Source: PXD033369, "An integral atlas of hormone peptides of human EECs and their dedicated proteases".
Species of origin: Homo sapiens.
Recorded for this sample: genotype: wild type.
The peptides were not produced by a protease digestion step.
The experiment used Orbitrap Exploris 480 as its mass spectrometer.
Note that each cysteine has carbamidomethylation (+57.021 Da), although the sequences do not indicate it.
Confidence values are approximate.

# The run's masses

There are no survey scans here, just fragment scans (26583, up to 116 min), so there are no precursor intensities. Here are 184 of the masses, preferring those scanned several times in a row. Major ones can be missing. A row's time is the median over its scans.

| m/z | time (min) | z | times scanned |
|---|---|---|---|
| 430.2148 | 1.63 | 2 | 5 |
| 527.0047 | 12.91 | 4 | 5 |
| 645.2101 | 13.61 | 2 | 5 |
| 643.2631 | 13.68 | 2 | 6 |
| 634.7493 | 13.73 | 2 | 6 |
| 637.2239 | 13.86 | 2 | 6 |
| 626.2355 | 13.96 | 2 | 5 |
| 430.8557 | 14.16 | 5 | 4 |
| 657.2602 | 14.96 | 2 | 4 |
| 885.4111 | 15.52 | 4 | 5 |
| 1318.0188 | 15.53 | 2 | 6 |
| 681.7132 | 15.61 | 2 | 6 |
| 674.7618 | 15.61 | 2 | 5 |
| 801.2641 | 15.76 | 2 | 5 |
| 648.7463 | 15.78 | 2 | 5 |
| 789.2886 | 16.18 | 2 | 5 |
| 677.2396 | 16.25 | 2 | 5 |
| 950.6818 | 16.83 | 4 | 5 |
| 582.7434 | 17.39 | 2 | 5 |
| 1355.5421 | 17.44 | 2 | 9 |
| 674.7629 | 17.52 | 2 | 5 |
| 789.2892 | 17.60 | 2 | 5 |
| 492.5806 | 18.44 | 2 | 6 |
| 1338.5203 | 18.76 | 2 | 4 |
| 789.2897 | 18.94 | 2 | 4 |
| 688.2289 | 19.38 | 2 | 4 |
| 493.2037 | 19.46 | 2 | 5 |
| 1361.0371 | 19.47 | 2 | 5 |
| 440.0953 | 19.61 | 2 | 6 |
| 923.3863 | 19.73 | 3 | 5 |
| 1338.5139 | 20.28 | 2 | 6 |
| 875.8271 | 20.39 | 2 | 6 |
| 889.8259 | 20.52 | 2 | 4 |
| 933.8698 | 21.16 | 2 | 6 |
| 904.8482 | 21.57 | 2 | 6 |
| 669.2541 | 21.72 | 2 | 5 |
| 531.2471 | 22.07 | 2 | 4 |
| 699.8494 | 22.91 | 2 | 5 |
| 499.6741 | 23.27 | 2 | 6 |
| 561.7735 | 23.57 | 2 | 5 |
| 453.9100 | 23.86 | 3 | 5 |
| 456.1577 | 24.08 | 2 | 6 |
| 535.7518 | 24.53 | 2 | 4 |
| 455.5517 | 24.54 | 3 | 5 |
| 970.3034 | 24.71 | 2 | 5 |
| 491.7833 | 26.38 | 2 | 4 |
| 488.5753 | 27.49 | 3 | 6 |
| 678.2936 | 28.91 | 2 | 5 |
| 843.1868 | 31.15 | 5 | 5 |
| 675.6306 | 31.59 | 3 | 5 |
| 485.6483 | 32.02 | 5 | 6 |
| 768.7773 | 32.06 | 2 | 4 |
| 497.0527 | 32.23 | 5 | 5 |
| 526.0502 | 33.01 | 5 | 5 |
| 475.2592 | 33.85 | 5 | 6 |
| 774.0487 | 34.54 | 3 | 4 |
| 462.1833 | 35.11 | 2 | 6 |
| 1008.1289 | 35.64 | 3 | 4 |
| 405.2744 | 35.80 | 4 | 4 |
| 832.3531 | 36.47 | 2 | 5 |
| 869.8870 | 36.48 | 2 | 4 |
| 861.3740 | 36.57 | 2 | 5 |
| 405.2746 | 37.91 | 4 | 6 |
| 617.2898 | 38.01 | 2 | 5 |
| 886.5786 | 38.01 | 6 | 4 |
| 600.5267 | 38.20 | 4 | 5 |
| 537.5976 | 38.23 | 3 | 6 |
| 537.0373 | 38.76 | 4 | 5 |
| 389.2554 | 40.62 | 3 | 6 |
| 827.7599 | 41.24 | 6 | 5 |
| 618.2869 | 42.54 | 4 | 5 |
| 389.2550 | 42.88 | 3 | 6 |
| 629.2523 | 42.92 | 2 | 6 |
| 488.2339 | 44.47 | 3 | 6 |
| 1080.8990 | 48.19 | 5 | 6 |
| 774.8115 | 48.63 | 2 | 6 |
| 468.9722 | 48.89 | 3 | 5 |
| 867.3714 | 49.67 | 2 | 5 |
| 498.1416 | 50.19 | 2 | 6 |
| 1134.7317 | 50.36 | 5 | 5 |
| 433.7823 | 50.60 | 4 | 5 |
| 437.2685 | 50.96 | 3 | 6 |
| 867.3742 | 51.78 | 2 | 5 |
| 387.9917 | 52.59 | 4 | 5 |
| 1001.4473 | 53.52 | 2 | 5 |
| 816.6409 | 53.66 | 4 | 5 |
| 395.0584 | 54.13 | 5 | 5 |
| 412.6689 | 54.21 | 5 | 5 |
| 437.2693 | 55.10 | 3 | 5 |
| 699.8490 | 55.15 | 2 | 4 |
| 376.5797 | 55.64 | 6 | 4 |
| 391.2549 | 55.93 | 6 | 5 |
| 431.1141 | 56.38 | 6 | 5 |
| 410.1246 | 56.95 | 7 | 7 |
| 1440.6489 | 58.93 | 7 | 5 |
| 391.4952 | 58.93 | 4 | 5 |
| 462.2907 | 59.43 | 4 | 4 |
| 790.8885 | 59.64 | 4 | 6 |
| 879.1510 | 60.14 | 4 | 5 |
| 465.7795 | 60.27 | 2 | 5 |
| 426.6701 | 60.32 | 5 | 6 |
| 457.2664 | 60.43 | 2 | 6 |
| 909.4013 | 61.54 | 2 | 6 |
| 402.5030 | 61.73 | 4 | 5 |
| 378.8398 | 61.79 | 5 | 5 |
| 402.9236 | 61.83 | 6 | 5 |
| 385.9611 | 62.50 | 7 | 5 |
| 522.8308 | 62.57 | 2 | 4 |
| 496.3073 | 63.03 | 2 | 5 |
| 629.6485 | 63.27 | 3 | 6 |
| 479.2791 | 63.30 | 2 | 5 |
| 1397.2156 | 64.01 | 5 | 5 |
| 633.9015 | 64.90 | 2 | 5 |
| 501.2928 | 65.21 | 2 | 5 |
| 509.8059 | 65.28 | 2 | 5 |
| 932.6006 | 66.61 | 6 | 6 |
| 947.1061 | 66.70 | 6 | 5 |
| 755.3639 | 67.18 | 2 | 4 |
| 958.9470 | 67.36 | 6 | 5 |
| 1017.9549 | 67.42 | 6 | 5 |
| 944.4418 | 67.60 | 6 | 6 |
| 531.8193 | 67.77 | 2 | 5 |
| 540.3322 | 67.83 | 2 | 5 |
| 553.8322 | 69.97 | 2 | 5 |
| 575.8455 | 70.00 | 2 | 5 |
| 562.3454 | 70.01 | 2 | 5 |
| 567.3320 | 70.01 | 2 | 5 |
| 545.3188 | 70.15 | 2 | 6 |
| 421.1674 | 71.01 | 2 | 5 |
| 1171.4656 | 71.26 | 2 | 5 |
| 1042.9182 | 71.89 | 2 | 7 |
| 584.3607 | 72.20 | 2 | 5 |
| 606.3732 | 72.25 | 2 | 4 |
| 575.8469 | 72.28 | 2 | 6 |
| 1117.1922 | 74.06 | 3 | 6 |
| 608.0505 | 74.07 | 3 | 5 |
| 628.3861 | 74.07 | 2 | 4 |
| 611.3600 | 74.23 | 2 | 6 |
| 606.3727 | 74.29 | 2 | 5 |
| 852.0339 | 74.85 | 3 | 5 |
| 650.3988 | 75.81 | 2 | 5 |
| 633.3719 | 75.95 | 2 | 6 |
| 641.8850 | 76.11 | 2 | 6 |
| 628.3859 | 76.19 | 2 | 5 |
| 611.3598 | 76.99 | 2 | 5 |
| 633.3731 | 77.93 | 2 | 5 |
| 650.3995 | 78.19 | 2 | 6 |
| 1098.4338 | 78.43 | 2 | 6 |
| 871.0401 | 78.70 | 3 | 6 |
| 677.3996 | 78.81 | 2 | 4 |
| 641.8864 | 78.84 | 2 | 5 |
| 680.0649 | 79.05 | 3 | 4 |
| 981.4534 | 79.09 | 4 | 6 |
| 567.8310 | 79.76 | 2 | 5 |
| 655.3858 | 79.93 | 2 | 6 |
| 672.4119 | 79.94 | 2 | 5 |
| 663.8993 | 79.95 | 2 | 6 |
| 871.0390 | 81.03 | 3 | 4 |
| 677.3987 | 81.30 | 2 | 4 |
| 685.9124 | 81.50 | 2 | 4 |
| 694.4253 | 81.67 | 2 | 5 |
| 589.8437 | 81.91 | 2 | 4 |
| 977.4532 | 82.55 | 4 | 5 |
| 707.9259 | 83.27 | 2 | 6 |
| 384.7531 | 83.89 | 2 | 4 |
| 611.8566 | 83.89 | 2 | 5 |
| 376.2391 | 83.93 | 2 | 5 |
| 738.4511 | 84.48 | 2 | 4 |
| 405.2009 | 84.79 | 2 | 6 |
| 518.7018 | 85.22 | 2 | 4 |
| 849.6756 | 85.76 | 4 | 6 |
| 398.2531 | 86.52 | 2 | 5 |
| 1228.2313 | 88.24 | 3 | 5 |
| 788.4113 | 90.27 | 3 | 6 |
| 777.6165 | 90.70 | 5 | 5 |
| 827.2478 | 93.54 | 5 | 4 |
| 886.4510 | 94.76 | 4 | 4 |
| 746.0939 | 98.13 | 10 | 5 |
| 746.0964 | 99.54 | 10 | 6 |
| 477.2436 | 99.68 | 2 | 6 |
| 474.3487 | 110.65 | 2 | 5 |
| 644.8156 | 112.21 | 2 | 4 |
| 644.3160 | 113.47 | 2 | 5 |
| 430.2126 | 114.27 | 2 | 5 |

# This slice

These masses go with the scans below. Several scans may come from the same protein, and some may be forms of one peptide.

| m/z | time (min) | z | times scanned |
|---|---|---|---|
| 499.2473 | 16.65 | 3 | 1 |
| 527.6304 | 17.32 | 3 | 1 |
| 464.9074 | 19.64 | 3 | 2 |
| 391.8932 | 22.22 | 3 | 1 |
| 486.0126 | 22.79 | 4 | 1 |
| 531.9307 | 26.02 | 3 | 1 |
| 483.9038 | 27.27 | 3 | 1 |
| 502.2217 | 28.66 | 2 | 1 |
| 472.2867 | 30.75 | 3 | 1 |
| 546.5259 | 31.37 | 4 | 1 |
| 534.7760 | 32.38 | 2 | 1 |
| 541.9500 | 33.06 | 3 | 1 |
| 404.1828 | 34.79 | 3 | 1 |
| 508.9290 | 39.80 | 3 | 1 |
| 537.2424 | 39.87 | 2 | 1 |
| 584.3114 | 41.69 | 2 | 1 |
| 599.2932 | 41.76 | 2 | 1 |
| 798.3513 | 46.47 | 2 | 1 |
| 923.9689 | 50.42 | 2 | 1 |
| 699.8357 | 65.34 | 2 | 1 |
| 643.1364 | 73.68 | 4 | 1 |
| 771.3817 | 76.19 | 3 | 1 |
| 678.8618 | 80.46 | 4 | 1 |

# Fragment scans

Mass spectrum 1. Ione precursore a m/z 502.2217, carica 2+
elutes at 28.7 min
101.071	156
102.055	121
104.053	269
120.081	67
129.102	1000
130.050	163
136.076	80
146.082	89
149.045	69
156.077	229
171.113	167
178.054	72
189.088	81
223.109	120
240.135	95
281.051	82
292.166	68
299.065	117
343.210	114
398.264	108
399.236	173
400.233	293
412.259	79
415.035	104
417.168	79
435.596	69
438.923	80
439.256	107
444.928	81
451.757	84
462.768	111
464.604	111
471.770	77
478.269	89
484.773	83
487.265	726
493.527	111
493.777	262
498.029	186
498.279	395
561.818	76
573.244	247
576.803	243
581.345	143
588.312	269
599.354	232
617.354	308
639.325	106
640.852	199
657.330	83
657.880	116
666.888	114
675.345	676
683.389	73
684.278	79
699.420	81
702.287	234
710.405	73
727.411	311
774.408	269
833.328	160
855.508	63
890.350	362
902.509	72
What each peak is: 156.077 y1, 573.244 y5, 702.287 y6, 833.328 y7, 417.168 y7++, 890.350 y8, 171.113 b2, 684.278 y6-H2O, 102.055 E immonium, 104.053 M immonium
Match: LGMESCGIH, good, 95%
From: Actin, cytoplasmic 1 (ACTB, P60709) (or a close relative)

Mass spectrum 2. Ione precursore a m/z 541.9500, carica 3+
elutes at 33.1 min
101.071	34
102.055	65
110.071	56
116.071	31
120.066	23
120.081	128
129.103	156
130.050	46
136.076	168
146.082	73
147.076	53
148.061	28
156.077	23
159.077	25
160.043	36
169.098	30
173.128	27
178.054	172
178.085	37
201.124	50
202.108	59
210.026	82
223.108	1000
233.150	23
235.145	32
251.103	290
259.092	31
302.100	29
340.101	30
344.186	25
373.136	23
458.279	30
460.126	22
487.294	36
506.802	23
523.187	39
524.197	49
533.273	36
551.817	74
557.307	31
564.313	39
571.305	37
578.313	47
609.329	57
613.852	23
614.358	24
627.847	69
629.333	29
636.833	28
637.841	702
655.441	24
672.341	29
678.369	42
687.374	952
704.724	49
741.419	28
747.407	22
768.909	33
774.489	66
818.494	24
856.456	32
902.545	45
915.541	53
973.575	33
What each peak is: 120.066 y1, 233.150 y2, 774.489 y7, 902.545 y8, 973.575 y9, 487.294 y9++, 551.817 y10++, 609.329 y11++, 637.841 y12++, 687.374 y13++, 768.909 y14++, 251.103 b2, 102.055 y1-H2O, 629.333 y12-NH3++, 678.369 y13-H2O++, 223.108 a2, 302.100 int. GDE, 373.136 int. GDEA, 101.071 Q immonium, 136.076 Y immonium
Match: SYVGDEAQSKRGILT, firm, 99%
From: Actin, cytoplasmic 1 (ACTB, P60709) (or a close relative)

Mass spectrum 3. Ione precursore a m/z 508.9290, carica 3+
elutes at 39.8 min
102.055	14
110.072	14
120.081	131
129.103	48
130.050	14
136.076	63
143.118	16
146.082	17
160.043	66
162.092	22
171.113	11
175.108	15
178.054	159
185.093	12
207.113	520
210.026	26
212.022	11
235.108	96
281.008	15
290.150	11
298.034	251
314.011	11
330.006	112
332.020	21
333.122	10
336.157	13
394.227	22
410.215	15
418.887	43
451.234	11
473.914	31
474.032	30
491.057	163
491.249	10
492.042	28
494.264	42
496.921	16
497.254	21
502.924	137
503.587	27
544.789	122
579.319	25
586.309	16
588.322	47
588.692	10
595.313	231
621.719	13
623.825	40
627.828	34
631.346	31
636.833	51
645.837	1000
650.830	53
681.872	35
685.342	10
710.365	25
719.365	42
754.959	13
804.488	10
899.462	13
What each peak is: 290.150 y2, 631.346 y5, 394.227 y6++, 494.264 y8++, 544.789 y9++, 595.313 y10++, 645.837 y11++, 719.365 y12++, 235.108 b2, 336.157 b3, 899.462 y7-NH3, 586.309 y10-H2O++, 636.833 y11-H2O++, 710.365 y12-H2O++, 207.113 a2, 502.924 precursor-H2O+++, 102.055 E immonium, 120.081 F immonium
Match: SFTTTAEREIVRD, firm, 99%
From: Actin, cytoplasmic 1 (ACTB, P60709) (or a close relative)

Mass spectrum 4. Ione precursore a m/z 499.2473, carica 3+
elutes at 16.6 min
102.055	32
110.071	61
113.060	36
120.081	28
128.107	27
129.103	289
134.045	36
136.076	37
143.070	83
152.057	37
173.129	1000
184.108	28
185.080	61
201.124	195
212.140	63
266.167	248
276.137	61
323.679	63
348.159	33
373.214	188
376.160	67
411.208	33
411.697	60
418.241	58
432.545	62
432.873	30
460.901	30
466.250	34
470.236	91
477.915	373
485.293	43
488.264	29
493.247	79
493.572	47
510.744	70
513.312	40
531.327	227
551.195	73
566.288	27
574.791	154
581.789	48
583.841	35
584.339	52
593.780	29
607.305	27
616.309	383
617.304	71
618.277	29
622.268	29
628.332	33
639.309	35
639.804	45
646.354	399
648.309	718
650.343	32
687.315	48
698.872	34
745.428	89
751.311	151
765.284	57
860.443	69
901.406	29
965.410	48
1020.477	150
What each peak is: 134.045 y1, 418.241 y3, 531.327 y4, 266.167 y4++, 646.354 y5, 323.679 y5++, 745.428 y6, 373.214 y6++, 860.443 y7, 1020.477 y8, 510.744 y8++, 574.791 y9++, 648.309 y10++, 432.545 y10+++, 470.236 y11+++, 201.124 b2, 348.159 b3, 751.311 b6, 376.160 b6++, 965.410 b8, 513.312 y4-H2O, 616.309 y10-CH4SO++, 639.309 y10-H2O++, 618.277 b5-H2O, 687.315 b6-CH4SO, 901.406 b8-CH4SO, 173.129 a2, 477.915 precursor-CH4SO+++, 493.247 precursor-H2O+++, 493.572 precursor-NH3+++, 276.137 int. M(ox)K, 551.195 int. M(ox)KCD
Match: SIM(ox)KCDVDIRKD, firm, 99%
From: Actin, cytoplasmic 1 (ACTB, P60709) (or a close relative)

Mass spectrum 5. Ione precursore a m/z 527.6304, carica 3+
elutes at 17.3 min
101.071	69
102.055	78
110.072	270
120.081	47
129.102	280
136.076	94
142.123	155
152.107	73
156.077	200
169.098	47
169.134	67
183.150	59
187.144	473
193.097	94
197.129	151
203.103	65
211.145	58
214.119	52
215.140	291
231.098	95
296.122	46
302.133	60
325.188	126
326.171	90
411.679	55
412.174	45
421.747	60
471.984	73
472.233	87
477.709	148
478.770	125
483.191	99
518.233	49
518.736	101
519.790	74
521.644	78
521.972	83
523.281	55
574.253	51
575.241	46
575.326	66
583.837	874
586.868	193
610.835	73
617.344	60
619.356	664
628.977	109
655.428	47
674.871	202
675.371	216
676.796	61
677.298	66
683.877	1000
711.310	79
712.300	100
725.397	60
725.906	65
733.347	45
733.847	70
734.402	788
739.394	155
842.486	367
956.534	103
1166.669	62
What each peak is: 617.344 y5, 842.486 y7, 421.747 y7++, 956.534 y8, 478.770 y8++, 1166.669 y10, 583.837 y10++, 619.356 y11++, 683.877 y12++, 734.402 y13++, 215.140 b2, 739.394 b7, 129.102 y1-H2O, 674.871 y12-H2O++, 675.371 y12-NH3++, 725.397 y13-H2O++, 197.129 b2-H2O, 326.171 b3-H2O, 187.144 a2, 169.098 int. AP, 183.150 int. PL-CO, 203.103 int. TE-CO, 211.145 int. PL, 231.098 int. TE, 302.133 int. TEA, 325.188 int. PLN, 102.055 E immonium
Match: LTEAPLNPKANREK, firm, 99%
From: Actin, cytoplasmic 1 (ACTB, P60709) (or a close relative)

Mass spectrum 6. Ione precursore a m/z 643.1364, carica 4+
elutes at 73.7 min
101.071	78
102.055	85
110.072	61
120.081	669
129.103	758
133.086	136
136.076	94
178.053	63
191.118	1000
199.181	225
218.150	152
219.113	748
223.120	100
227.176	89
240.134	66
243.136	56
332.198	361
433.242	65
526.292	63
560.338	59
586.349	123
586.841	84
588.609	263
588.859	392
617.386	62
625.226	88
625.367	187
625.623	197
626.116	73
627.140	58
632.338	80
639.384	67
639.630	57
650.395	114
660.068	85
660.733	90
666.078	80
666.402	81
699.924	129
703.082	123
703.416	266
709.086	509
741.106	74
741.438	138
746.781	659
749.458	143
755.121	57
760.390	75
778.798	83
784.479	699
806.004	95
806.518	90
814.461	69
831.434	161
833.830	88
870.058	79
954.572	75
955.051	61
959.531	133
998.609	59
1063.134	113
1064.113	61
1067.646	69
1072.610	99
What each peak is: 218.150 y2, 433.242 y4, 632.338 y6, 760.390 y7, 650.395 y12++, 998.609 y18++, 666.078 y18+++, 1063.134 y19++, 709.086 y19+++, 746.781 y20+++, 560.338 y20++++, 784.479 y21+++, 588.609 y21++++, 219.113 b2, 332.198 b3, 831.434 b7, 959.531 b8, 1072.610 b9, 586.349 b10++, 699.924 b12++, 749.458 b13++, 806.004 b14++, 870.058 b15++, 191.118 a2, 199.181 int. LI-CO, 227.176 int. LI, 243.136 int. IE, 101.071 Q immonium, 102.055 E immonium, 120.081 F immonium, 588.859 y21++++ 13C
Match: AFLIEEQKIVVKVLKAQAQSQKA, firm, 99%
From: Large ribosomal subunit protein eL34 (RPL34, P49207)

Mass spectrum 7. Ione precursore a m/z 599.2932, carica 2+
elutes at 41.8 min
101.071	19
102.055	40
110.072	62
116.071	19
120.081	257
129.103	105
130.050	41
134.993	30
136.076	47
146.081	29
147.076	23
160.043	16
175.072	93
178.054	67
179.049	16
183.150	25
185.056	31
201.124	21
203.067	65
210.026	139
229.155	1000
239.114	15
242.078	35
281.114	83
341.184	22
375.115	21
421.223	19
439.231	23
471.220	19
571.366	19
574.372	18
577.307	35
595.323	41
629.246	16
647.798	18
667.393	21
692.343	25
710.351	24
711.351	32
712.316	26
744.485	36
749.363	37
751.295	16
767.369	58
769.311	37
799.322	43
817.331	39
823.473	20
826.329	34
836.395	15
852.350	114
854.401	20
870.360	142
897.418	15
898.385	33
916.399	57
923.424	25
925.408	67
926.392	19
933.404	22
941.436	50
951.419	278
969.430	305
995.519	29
What each peak is: 229.155 y2, 823.473 y8, 995.519 y10, 203.067 b2, 375.115 b4, 769.311 b8, 870.360 b9, 969.430 b10, 185.056 b2-H2O, 242.078 b3-H2O, 751.295 b8-H2O, 852.350 b9-H2O, 951.419 b10-H2O, 175.072 a2, 941.436 a10, 201.124 int. VT, 239.114 int. TH, 439.231 int. VTHT, 110.072 H immonium
Match: DSGDGVTHTVPI, good, 90%
From: Actin, cytoplasmic 1 (ACTB, P60709) (or a close relative)

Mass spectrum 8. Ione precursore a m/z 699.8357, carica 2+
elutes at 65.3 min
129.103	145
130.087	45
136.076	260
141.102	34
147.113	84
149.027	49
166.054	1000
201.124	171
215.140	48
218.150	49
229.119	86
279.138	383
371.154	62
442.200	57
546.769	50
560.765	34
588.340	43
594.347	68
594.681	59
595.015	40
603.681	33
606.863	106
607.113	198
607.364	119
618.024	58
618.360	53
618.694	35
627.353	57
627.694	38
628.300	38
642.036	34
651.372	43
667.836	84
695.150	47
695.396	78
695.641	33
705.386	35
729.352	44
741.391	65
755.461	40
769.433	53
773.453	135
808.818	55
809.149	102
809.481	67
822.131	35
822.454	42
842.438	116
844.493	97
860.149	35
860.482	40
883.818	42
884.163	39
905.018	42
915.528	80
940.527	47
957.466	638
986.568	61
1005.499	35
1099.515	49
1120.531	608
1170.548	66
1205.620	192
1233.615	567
What each peak is: 166.054 y1, 279.138 y2, 442.200 y3, 1099.515 y9, 1170.548 y10, 229.119 b2, 628.300 b6, 741.391 b7, 842.438 b8, 957.466 b9, 1120.531 b10, 560.765 b10++, 1233.615 b11, 215.140 y2-CH4SO, 201.124 a2, 1205.620 a11, 667.836 precursor-CH4SO++, 136.076 Y immonium
Match: DLAGRDLTDYLM(ox), firm, 99%
From: Actin, cytoplasmic 1 (ACTB, P60709) (or a close relative)

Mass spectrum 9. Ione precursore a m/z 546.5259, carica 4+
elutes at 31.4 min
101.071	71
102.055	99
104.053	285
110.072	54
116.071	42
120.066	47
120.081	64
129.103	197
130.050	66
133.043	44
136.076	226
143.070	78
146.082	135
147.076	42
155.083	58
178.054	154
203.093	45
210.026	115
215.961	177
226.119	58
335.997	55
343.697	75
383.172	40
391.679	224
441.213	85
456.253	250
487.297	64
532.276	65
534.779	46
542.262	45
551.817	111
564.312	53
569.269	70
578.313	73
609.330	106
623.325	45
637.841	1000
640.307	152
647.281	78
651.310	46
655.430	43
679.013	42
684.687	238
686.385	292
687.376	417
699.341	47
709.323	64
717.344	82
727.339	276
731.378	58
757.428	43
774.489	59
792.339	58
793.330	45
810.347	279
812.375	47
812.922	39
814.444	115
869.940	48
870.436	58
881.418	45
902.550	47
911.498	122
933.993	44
Relative to scan 2, this peptide measures about 559.25 Da heavier. The peaks in common include scan 2's y1, y7, y8, y9++, y10++, y11++, y12++ and y13++. Moved by the same mass: scan 2's b2 to 810.347 (b7 here).
What each peak is: 120.066 y1, 774.489 y7, 902.550 y8, 487.297 y9++, 551.817 y10++, 609.330 y11++, 637.841 y12++, 687.376 y13++, 869.940 y16++, 933.993 y17++, 684.687 y19+++, 647.281 b6, 810.347 b7, 102.055 y1-H2O, 792.339 b7-H2O, 793.330 b7-NH3, 542.262 precursor-NH3++++, 101.071 Q immonium, 104.053 M immonium, 136.076 Y immonium, 870.436 y16++ 13C
Match: MGQKDSYVGDEAQSKRGILT, firm, 99%
From: Actin, cytoplasmic 1 (ACTB, P60709) (or a close relative)

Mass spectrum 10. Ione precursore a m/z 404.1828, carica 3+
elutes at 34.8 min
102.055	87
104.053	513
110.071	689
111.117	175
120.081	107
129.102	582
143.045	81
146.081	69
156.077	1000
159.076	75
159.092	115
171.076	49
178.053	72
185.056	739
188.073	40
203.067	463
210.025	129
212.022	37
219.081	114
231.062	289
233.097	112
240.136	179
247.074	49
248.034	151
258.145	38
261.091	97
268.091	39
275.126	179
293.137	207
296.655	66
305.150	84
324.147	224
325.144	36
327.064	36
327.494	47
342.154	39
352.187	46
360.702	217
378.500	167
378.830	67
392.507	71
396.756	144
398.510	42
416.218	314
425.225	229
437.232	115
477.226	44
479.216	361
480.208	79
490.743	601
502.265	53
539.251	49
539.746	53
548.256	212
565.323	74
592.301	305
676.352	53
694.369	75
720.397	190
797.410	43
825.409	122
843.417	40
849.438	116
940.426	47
What each peak is: 156.077 y1, 293.137 y2, 479.216 y3, 592.301 y4, 296.655 y4++, 720.397 y5, 360.702 y5++, 849.438 y6, 425.225 y6++, 490.743 y7++, 548.256 y8++, 231.062 b2, 275.126 y2-H2O, 352.187 y5-NH3++, 416.218 y6-H2O++, 539.251 y8-H2O++, 539.746 y8-NH3++, 203.067 a2, 398.510 precursor-NH3+++, 219.081 int. DM-CO, 233.097 int. ME-CO, 240.136 int. EK-H2O, 247.074 int. DM, 258.145 int. EK, 261.091 int. ME, 324.147 int. WH, 437.232 int. IWH, 565.323 int. KIWH, 102.055 E immonium, 104.053 M immonium, 110.071 H immonium, 159.092 W immonium
Match: DDMEKIWHH, firm, 99%
From: Actin, cytoplasmic 1 (ACTB, P60709) (or a close relative)

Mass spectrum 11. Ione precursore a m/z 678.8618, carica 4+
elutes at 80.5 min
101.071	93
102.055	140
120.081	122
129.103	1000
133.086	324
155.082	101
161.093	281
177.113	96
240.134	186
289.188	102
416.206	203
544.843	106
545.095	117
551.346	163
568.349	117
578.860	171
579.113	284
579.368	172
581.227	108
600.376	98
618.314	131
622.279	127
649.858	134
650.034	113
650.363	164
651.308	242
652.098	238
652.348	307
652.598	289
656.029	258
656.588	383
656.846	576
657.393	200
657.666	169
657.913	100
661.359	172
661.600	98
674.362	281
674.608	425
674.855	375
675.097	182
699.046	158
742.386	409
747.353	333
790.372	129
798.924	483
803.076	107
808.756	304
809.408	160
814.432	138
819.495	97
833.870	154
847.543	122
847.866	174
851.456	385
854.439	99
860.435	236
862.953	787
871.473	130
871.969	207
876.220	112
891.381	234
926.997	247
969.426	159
What each peak is: 161.093 y2, 289.188 y3, 618.314 y6, 747.353 y7, 860.435 y8, 742.386 b13++, 798.924 b14++, 862.953 b15++, 926.997 b16++, 656.029 b17+++, 699.046 b18+++, 808.756 b21+++, 851.456 b22+++, 854.439 b15-NH3++, 102.055 a1, 674.362 precursor-H2O++++, 674.608 precursor-NH3++++, 101.071 Q immonium, 674.855 precursor-NH3++++ 13C
Match: EELDRAQERLATALQKLEEAEKAA, good, 90%
From: Tropomyosin alpha-4 chain (TPM4, P67936) (or a close relative)

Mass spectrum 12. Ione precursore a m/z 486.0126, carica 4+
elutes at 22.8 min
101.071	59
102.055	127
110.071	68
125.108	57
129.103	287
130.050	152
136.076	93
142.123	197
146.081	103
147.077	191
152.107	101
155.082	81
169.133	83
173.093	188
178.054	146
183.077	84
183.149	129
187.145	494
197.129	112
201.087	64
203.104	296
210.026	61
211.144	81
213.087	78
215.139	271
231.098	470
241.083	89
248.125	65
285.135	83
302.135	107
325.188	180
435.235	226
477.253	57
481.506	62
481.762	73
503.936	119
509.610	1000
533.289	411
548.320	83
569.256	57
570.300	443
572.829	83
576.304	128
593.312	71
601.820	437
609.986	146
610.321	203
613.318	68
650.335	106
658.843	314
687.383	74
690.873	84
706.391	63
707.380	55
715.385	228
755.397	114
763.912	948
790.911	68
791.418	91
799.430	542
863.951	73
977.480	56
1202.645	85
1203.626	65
Relative to scan 5, this peptide measures about 360.15 Da heavier. Shared peaks include scan 5's b2. Shifted by that mass, divided by the ion's charge: that scan's y5 to 977.480 (y8 here), y7 to 1202.645 (y10 here), y7++ to 601.820 (y10++ here), y8++ to 658.843 (y11++ here), y10++ to 763.912 (y13++ here).
What each peak is: 147.077 y1, 248.125 y2, 977.480 y8, 1202.645 y10, 601.820 y10++, 658.843 y11++, 715.385 y12++, 763.912 y13++, 509.610 y13+++, 799.430 y14++, 533.289 y14+++, 863.951 y15++, 576.304 y15+++, 609.986 y16+++, 215.139 b2, 130.050 y1-NH3, 231.098 y2-NH3, 593.312 y10-NH3++, 650.335 y11-NH3++, 755.397 y13-NH3++, 790.911 y14-NH3++, 197.129 b2-H2O, 187.145 a2, 481.506 precursor-H2O++++, 173.093 int. EA-CO, 183.077 int. EA-H2O, 183.149 int. PL-CO, 201.087 int. EA, 211.144 int. PL, 302.135 int. TEA, 325.188 int. PLN, 101.071 Q immonium, 102.055 E immonium, 610.321 y16+++ 13C, 791.418 y14-NH3++ 13C
Match: LTEAPLNPKANREKMTQ, firm, 99%
From: Actin, cytoplasmic 1 (ACTB, P60709) (or a close relative)

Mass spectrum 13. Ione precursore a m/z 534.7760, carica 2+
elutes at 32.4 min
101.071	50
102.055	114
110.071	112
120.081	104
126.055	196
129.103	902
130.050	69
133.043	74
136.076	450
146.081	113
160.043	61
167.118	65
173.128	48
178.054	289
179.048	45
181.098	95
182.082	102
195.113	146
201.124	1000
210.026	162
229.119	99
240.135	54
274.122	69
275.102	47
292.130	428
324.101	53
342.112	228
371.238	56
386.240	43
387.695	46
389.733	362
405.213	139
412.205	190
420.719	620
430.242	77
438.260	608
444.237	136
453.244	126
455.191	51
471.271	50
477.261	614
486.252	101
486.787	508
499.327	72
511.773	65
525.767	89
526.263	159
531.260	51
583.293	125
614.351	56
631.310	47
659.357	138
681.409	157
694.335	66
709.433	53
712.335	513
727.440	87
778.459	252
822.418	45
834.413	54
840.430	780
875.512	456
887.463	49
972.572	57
What each peak is: 182.082 y1, 342.112 y2, 583.293 y4, 712.335 y5, 840.430 y6, 420.719 y6++, 477.261 y7++, 229.119 b2, 486.252 b4, 614.351 b5, 727.440 b6, 887.463 b7, 444.237 b7++, 324.101 y2-H2O, 822.418 y6-H2O, 412.205 y6-NH3++, 709.433 b6-H2O, 201.124 a2, 525.767 precursor-H2O++, 526.263 precursor-NH3++, 274.122 int. LC, 386.240 int. KEK, 499.327 int. IKEK, 531.260 int. EKLC, 102.055 E immonium, 133.043 C(cam) immonium, 136.076 Y immonium
Match: DIKEKLCY, firm, 99%
From: Actin, cytoplasmic 1 (ACTB, P60709) (or a close relative)

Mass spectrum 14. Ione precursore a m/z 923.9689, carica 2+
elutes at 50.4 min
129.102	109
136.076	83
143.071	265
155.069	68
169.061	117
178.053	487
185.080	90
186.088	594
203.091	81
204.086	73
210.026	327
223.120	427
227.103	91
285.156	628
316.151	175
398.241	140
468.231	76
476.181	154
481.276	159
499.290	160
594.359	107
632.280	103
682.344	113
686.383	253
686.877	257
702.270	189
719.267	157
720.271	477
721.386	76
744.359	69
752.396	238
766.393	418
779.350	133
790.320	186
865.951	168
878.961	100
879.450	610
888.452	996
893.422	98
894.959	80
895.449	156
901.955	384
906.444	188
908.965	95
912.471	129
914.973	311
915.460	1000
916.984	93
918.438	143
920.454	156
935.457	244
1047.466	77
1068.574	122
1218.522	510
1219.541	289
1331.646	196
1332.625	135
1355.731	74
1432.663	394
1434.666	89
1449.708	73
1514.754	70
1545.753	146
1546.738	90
What each peak is: 316.151 y3, 476.181 y4, 632.280 y5, 779.350 y6, 935.457 y7, 1449.708 y12, 895.449 y15++, 186.088 b2, 285.156 b3, 398.241 b4, 499.290 b5, 912.471 b9, 1068.574 b10, 686.383 b12++, 766.393 b13++, 879.450 b15++, 918.438 y7-NH3, 1047.466 y8-NH3, 1218.522 y10-NH3, 1432.663 y12-NH3, 1545.753 y13-NH3, 169.061 b2-NH3, 481.276 b5-H2O, 594.359 b6-H2O, 1514.754 b13-NH3, 914.973 precursor-H2O++, 915.460 precursor-NH3++, 227.103 int. PE
Match: GQVITIGNERFRCPEA, firm, 99%
From: Actin, cytoplasmic 1 (ACTB, P60709) (or a close relative)

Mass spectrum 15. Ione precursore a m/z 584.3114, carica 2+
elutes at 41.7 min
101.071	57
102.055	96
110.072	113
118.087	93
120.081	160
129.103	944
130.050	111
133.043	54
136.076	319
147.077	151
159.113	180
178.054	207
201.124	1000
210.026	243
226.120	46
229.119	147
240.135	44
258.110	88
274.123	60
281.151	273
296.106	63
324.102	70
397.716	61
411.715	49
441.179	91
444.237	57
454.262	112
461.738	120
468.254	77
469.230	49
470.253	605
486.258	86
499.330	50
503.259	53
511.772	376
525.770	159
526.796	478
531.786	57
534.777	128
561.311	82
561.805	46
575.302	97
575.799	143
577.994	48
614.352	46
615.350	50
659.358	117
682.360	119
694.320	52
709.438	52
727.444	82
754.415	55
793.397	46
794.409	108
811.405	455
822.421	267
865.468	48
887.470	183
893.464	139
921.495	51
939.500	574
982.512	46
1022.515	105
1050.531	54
Compared with scan 13, this peptide measures about 99.07 Da heavier. Shared peaks include that scan's b2, b4, b5, b6, b7 and b7++. Moved by the same mass: scan 13's y1 to 281.151 (y2 here), y2 to 441.179 (y3 here), y4 to 682.360 (y5 here), y5 to 811.405 (y6 here), y6 to 939.500 (y7 here).
What each peak is: 118.087 y1, 281.151 y2, 441.179 y3, 682.360 y5, 811.405 y6, 939.500 y7, 470.253 y7++, 526.796 y8++, 229.119 b2, 486.258 b4, 614.352 b5, 727.444 b6, 887.470 b7, 444.237 b7++, 1050.531 b8, 525.770 b8++, 793.397 y6-H2O, 921.495 y7-H2O, 461.738 y7-NH3++, 469.230 b4-NH3, 201.124 a2, 575.302 precursor-H2O++, 575.799 precursor-NH3++, 274.123 int. LC, 296.106 int. CY-CO, 324.102 int. CY, 102.055 E immonium, 133.043 C(cam) immonium, 136.076 Y immonium
Match: DIKEKLCYV, firm, 99%
From: Actin, cytoplasmic 1 (ACTB, P60709) (or a close relative)

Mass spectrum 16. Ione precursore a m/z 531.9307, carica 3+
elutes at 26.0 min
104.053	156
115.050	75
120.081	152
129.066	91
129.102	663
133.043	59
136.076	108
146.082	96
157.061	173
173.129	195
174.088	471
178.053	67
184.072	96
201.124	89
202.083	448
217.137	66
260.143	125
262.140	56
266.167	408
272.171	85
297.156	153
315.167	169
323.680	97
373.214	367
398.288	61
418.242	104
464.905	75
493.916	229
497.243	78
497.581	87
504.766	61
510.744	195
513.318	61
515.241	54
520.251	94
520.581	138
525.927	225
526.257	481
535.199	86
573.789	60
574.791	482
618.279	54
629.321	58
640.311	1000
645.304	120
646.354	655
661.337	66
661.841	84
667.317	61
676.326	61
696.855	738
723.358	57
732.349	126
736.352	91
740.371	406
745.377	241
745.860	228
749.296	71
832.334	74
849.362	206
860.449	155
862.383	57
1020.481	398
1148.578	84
Relative to scan 4, the neutral mass is about 98.05 Da heavier. The peaks in common include that scan's y4++, y5, y5++, y6++, y7, y8, y8++ and y9++. Shifted by that mass: scan 4's b6 to 849.362 (b7 here).
What each peak is: 262.140 y2, 418.242 y3, 266.167 y4++, 646.354 y5, 323.680 y5++, 373.214 y6++, 860.449 y7, 1020.481 y8, 510.744 y8++, 1148.578 y9, 574.791 y9++, 640.311 y10++, 696.855 y11++, 464.905 y11+++, 740.371 y12++, 493.916 y12+++, 202.083 b2, 315.167 b3, 849.362 b7, 513.318 y4-H2O, 629.321 y5-NH3, 184.072 b2-H2O, 297.156 b3-H2O, 832.334 b7-NH3, 174.088 a2, 525.927 precursor-H2O+++, 526.257 precursor-NH3+++, 173.129 int. SI-CO, 201.124 int. SI, 260.143 int. MK, 398.288 int. IRK, 535.199 int. MKCD, 104.053 M immonium, 133.043 C(cam) immonium
Match: NSIMKCDVDIRKD, firm, 99%
From: Actin, cytoplasmic 1 (ACTB, P60709) (or a close relative)

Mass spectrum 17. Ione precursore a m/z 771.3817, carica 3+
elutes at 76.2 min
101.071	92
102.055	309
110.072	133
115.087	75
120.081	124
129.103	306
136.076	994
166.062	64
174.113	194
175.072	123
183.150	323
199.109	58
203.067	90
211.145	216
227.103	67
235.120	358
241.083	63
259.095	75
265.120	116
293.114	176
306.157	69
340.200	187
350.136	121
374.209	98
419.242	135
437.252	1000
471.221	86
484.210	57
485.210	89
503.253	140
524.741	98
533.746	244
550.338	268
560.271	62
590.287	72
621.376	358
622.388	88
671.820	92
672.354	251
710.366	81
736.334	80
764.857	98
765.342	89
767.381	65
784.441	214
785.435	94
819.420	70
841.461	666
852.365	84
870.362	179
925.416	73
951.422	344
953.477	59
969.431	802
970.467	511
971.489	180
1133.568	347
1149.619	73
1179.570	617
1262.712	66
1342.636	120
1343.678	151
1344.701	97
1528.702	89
Relative to scan 7, the neutral mass is about 1114.55 Da heavier. The peaks in common include scan 7's b2, b9 and b10.
What each peak is: 340.200 y3, 437.252 y4, 550.338 y5, 621.376 y6, 784.441 y7, 841.461 y8, 1133.568 y10, 672.354 y12++, 203.067 b2, 870.362 b9, 969.431 b10, 533.746 b11++, 1179.570 b12, 590.287 b12++, 1342.636 b13, 671.820 b13++, 736.334 b14++, 1528.702 b15, 764.857 b15++, 419.242 y4-H2O, 951.422 b10-H2O, 524.741 b11-H2O++, 175.072 a2, 183.150 int. PI-CO, 211.145 int. PI, 235.120 int. PH, 265.120 int. YE-CO, 293.114 int. YE, 306.157 int. PHA, 350.136 int. YEG, 374.209 int. PIY, 503.253 int. PIYE, 560.271 int. PIYEG, 102.055 E immonium, 110.072 H immonium, 136.076 Y immonium
Match: DSGDGVTHTVPIYEGYALPHAI, firm, 99%
From: Actin, cytoplasmic 1 (ACTB, P60709) (or a close relative)

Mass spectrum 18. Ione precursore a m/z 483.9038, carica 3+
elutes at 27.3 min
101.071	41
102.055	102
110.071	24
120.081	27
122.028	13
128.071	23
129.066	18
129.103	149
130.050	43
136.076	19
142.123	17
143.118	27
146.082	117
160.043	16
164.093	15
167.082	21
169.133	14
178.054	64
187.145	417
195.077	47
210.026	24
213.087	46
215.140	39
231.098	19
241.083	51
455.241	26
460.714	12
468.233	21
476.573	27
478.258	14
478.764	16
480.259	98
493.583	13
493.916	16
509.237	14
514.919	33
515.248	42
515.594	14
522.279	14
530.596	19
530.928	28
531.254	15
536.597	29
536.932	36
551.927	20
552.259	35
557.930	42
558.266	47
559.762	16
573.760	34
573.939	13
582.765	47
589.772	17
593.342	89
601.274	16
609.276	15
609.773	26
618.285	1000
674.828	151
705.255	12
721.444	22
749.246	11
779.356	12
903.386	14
What each peak is: 779.356 y6, 468.233 y7++, 589.772 y9++, 618.285 y10++, 674.828 y11++, 215.140 b2, 515.248 b5, 609.276 y10-H2O++, 609.773 y10-NH3++, 187.145 a2, 102.055 E immonium, 120.081 F immonium
Match: TIGNERFRCPEA, good, 90%
From: Actin, cytoplasmic 1 (ACTB, P60709) (or a close relative)

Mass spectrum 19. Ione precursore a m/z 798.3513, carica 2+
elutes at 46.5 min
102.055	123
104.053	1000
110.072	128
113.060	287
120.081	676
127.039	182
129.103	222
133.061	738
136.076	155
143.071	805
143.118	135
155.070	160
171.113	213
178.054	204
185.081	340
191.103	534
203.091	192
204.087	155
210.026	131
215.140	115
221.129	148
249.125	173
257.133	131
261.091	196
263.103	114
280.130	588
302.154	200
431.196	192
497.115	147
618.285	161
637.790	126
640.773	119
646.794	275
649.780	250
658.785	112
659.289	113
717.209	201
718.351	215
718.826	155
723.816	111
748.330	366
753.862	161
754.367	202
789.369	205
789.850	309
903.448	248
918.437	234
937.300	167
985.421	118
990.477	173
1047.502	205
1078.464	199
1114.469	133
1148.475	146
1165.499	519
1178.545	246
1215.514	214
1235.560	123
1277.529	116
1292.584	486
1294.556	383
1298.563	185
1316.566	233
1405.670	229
Against scan 1, this peptide measures about 592.26 Da heavier. Recurring here: scan 1's b2. Shifted by that mass: that scan's y1 to 748.330 (y6 here), y5 to 1165.499 (y10 here).
What each peak is: 133.061 y1, 280.130 y2, 748.330 y6, 918.437 y8, 1078.464 y9, 1165.499 y10, 171.113 b2, 302.154 b3, 431.196 b4, 985.421 b9, 1114.469 b10, 1215.514 b11, 1316.566 b12, 658.785 b12++, 263.103 y2-NH3, 1148.475 y10-NH3, 1298.563 b12-H2O, 649.780 b12-H2O++, 143.118 a2, 221.129 int. TF-CO, 249.125 int. TF, 261.091 int. ME, 102.055 E immonium, 104.053 M immonium, 110.072 H immonium, 120.081 F immonium, 659.289 b12++ 13C
Match: LGMESCGIHETTFN, firm, 99%
From: Actin, cytoplasmic 1 (ACTB, P60709) (or a close relative)

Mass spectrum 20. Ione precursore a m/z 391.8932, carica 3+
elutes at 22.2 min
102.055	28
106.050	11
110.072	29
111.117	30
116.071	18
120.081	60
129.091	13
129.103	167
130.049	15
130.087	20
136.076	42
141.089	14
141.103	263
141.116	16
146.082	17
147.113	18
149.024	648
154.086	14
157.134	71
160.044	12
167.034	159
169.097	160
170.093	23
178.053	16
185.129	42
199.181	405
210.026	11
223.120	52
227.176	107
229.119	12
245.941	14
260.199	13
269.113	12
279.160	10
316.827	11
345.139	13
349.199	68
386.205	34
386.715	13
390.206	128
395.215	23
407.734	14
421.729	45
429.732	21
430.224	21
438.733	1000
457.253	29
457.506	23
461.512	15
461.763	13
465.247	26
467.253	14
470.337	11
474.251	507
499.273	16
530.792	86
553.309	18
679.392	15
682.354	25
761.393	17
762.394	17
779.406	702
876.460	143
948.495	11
What each peak is: 106.050 y1, 269.113 y2, 553.309 y4, 682.354 y5, 779.406 y6, 390.206 y6++, 876.460 y7, 438.733 y7++, 474.251 y8++, 530.792 y9++, 227.176 b2, 761.393 y6-H2O, 429.732 y7-H2O++, 430.224 y7-NH3++, 465.247 y8-H2O++, 199.181 a2, 141.103 int. AP-CO, 157.134 int. IA-CO, 169.097 int. AP, 185.129 int. IA, 102.055 E immonium, 136.076 Y immonium
Match: IIAPPERKYS, firm, 99%
From: Actin, cytoplasmic 1 (ACTB, P60709) (or a close relative)

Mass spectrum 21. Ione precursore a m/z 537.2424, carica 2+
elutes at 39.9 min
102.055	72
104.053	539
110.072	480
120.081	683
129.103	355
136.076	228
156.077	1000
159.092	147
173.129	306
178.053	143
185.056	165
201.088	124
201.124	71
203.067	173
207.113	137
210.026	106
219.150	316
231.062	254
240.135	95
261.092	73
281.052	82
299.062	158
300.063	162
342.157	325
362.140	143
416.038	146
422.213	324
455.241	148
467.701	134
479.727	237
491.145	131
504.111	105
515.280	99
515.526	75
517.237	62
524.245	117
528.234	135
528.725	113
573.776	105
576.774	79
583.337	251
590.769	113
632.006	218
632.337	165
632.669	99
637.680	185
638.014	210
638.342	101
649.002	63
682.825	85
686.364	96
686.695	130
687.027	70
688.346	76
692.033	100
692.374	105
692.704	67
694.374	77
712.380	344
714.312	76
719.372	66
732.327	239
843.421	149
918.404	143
Against scan 10, this peptide measures about 137.06 Da lighter. The peaks in common include that scan's b2 and y1. Moved by the same mass, divided by the ion's charge: that scan's y3 to 342.157 (y2 here), y4 to 455.241 (y3 here), y5 to 583.337 (y4 here), y6 to 712.380 (y5 here), y7++ to 422.213 (y6++ here).
What each peak is: 156.077 y1, 342.157 y2, 455.241 y3, 583.337 y4, 712.380 y5, 843.421 y6, 422.213 y6++, 479.727 y7++, 231.062 b2, 491.145 b4, 732.327 b6, 918.404 b7, 694.374 y5-H2O, 714.312 b6-H2O, 203.067 a2, 528.234 precursor-H2O++, 528.725 precursor-NH3++, 261.092 int. ME, 102.055 E immonium, 104.053 M immonium, 110.072 H immonium, 159.092 W immonium
Match: DDMEKIWH, firm, 99%
From: Actin, cytoplasmic 1 (ACTB, P60709) (or a close relative)

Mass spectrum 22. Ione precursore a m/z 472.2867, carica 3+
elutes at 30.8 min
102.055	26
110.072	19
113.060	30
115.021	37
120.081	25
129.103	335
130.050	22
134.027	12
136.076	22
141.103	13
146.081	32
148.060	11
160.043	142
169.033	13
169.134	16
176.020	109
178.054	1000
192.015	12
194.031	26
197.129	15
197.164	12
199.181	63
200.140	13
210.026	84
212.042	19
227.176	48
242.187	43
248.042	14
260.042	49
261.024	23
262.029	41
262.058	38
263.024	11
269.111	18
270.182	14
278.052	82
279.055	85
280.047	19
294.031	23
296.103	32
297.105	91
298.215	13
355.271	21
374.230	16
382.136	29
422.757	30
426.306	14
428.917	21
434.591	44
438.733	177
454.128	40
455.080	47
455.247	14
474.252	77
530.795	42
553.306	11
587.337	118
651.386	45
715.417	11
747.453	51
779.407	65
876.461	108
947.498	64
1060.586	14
Against scan 20, the neutral mass is about 241.18 Da heavier. Recurring here: scan 20's y2, y4, y6, y7, y7++, y8++ and y9++.
What each peak is: 269.111 y2, 553.306 y4, 779.407 y6, 876.461 y7, 438.733 y7++, 947.498 y8, 474.252 y8++, 1060.586 y9, 530.795 y9++, 587.337 y10++, 651.386 y11++, 434.591 y11+++, 242.187 b2, 355.271 b3, 169.134 b3-H2O++, 298.215 int. IIA, 426.306 int. KIIA, 102.055 E immonium, 136.076 Y immonium
Match: IKIIAPPERKYS, firm, 99%
From: Actin, cytoplasmic 1 (ACTB, P60709) (or a close relative)

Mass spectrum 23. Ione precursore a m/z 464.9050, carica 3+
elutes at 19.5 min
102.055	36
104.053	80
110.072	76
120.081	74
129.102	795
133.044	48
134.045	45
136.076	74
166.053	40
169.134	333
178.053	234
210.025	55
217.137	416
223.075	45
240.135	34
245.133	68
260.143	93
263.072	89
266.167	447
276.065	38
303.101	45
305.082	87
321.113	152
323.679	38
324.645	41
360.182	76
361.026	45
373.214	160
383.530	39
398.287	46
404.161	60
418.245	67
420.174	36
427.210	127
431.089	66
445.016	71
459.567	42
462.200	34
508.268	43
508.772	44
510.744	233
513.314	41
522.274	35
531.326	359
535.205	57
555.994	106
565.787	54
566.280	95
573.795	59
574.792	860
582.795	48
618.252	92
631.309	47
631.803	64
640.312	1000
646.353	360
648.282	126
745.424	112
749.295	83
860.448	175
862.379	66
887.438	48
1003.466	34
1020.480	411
Against scan 16, the neutral mass is about 201.08 Da lighter. Recurring here: scan 16's y5, y5++, y6++, y7, y8, y8++, y9++ and y10++. Shifted by that mass: scan 16's b7 to 648.282 (b5 here).
What each peak is: 134.045 y1, 418.245 y3, 531.326 y4, 266.167 y4++, 646.353 y5, 323.679 y5++, 745.424 y6, 373.214 y6++, 860.448 y7, 1020.480 y8, 510.744 y8++, 574.792 y9++, 383.530 y9+++, 640.312 y10++, 427.210 y10+++, 245.133 b2, 648.282 b5, 324.645 b5++, 862.379 b7, 513.314 y4-H2O, 565.787 y9-H2O++, 631.309 y10-H2O++, 631.803 y10-NH3++, 217.137 a2, 260.143 int. MK, 276.065 int. CD, 398.287 int. IRK, 404.161 int. KCD, 420.174 int. MKC, 535.205 int. MKCD, 104.053 M immonium, 133.044 C(cam) immonium
Match: IMKCDVDIRKD, firm, 99%
From: Actin, cytoplasmic 1 (ACTB, P60709) (or a close relative)

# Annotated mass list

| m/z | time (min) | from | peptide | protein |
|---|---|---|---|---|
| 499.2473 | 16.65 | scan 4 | SIM(ox)KCDVDIRKD | ACTB (or a close relative) |
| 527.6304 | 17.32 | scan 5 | LTEAPLNPKANREK | ACTB (or a close relative) |
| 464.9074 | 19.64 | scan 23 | IMKCDVDIRKD | ACTB (or a close relative) |
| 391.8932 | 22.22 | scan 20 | IIAPPERKYS | ACTB (or a close relative) |
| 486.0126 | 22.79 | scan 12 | LTEAPLNPKANREKMTQ | ACTB (or a close relative) |
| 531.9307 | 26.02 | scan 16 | NSIMKCDVDIRKD | ACTB (or a close relative) |
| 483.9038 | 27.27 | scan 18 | TIGNERFRCPEA | ACTB (or a close relative) |
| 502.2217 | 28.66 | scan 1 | LGMESCGIH | ACTB (or a close relative) |
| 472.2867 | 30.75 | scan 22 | IKIIAPPERKYS | ACTB (or a close relative) |
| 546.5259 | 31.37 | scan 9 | MGQKDSYVGDEAQSKRGILT | ACTB (or a close relative) |
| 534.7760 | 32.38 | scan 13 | DIKEKLCY | ACTB (or a close relative) |
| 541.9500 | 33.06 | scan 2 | SYVGDEAQSKRGILT | ACTB (or a close relative) |
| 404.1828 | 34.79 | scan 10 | DDMEKIWHH | ACTB (or a close relative) |
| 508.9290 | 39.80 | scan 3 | SFTTTAEREIVRD | ACTB (or a close relative) |
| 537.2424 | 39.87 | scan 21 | DDMEKIWH | ACTB (or a close relative) |
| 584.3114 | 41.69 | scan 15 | DIKEKLCYV | ACTB (or a close relative) |
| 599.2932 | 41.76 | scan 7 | DSGDGVTHTVPI | ACTB (or a close relative) |
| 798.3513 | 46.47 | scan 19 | LGMESCGIHETTFN | ACTB (or a close relative) |
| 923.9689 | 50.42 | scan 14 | GQVITIGNERFRCPEA | ACTB (or a close relative) |
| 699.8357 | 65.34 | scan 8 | DLAGRDLTDYLM(ox) | ACTB (or a close relative) |
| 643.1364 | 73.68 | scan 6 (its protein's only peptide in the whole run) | AFLIEEQKIVVKVLKAQAQSQKA | RPL34 (rests on one peptide) |
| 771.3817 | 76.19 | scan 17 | DSGDGVTHTVPIYEGYALPHAI | ACTB (or a close relative) |
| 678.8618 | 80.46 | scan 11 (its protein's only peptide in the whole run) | EELDRAQERLATALQKLEEAEKAA | TPM4 (or a close relative) (rests on one peptide) |

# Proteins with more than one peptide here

- Scans 1, 2, 3, 4, 5, 7, 8, 9, 10, 12, 13, 14, 15, 16, 17, 18, 19, 20, 21, 22 and 23: 21 peptides of Actin, cytoplasmic 1 (ACTB, P60709). These scans cover residues 47-66, 80-88, 105-121, 154-175, 179-190, 199-219, 245-260, 267-292 and 327-338 of its 375 residues. Each could also come from a close relative.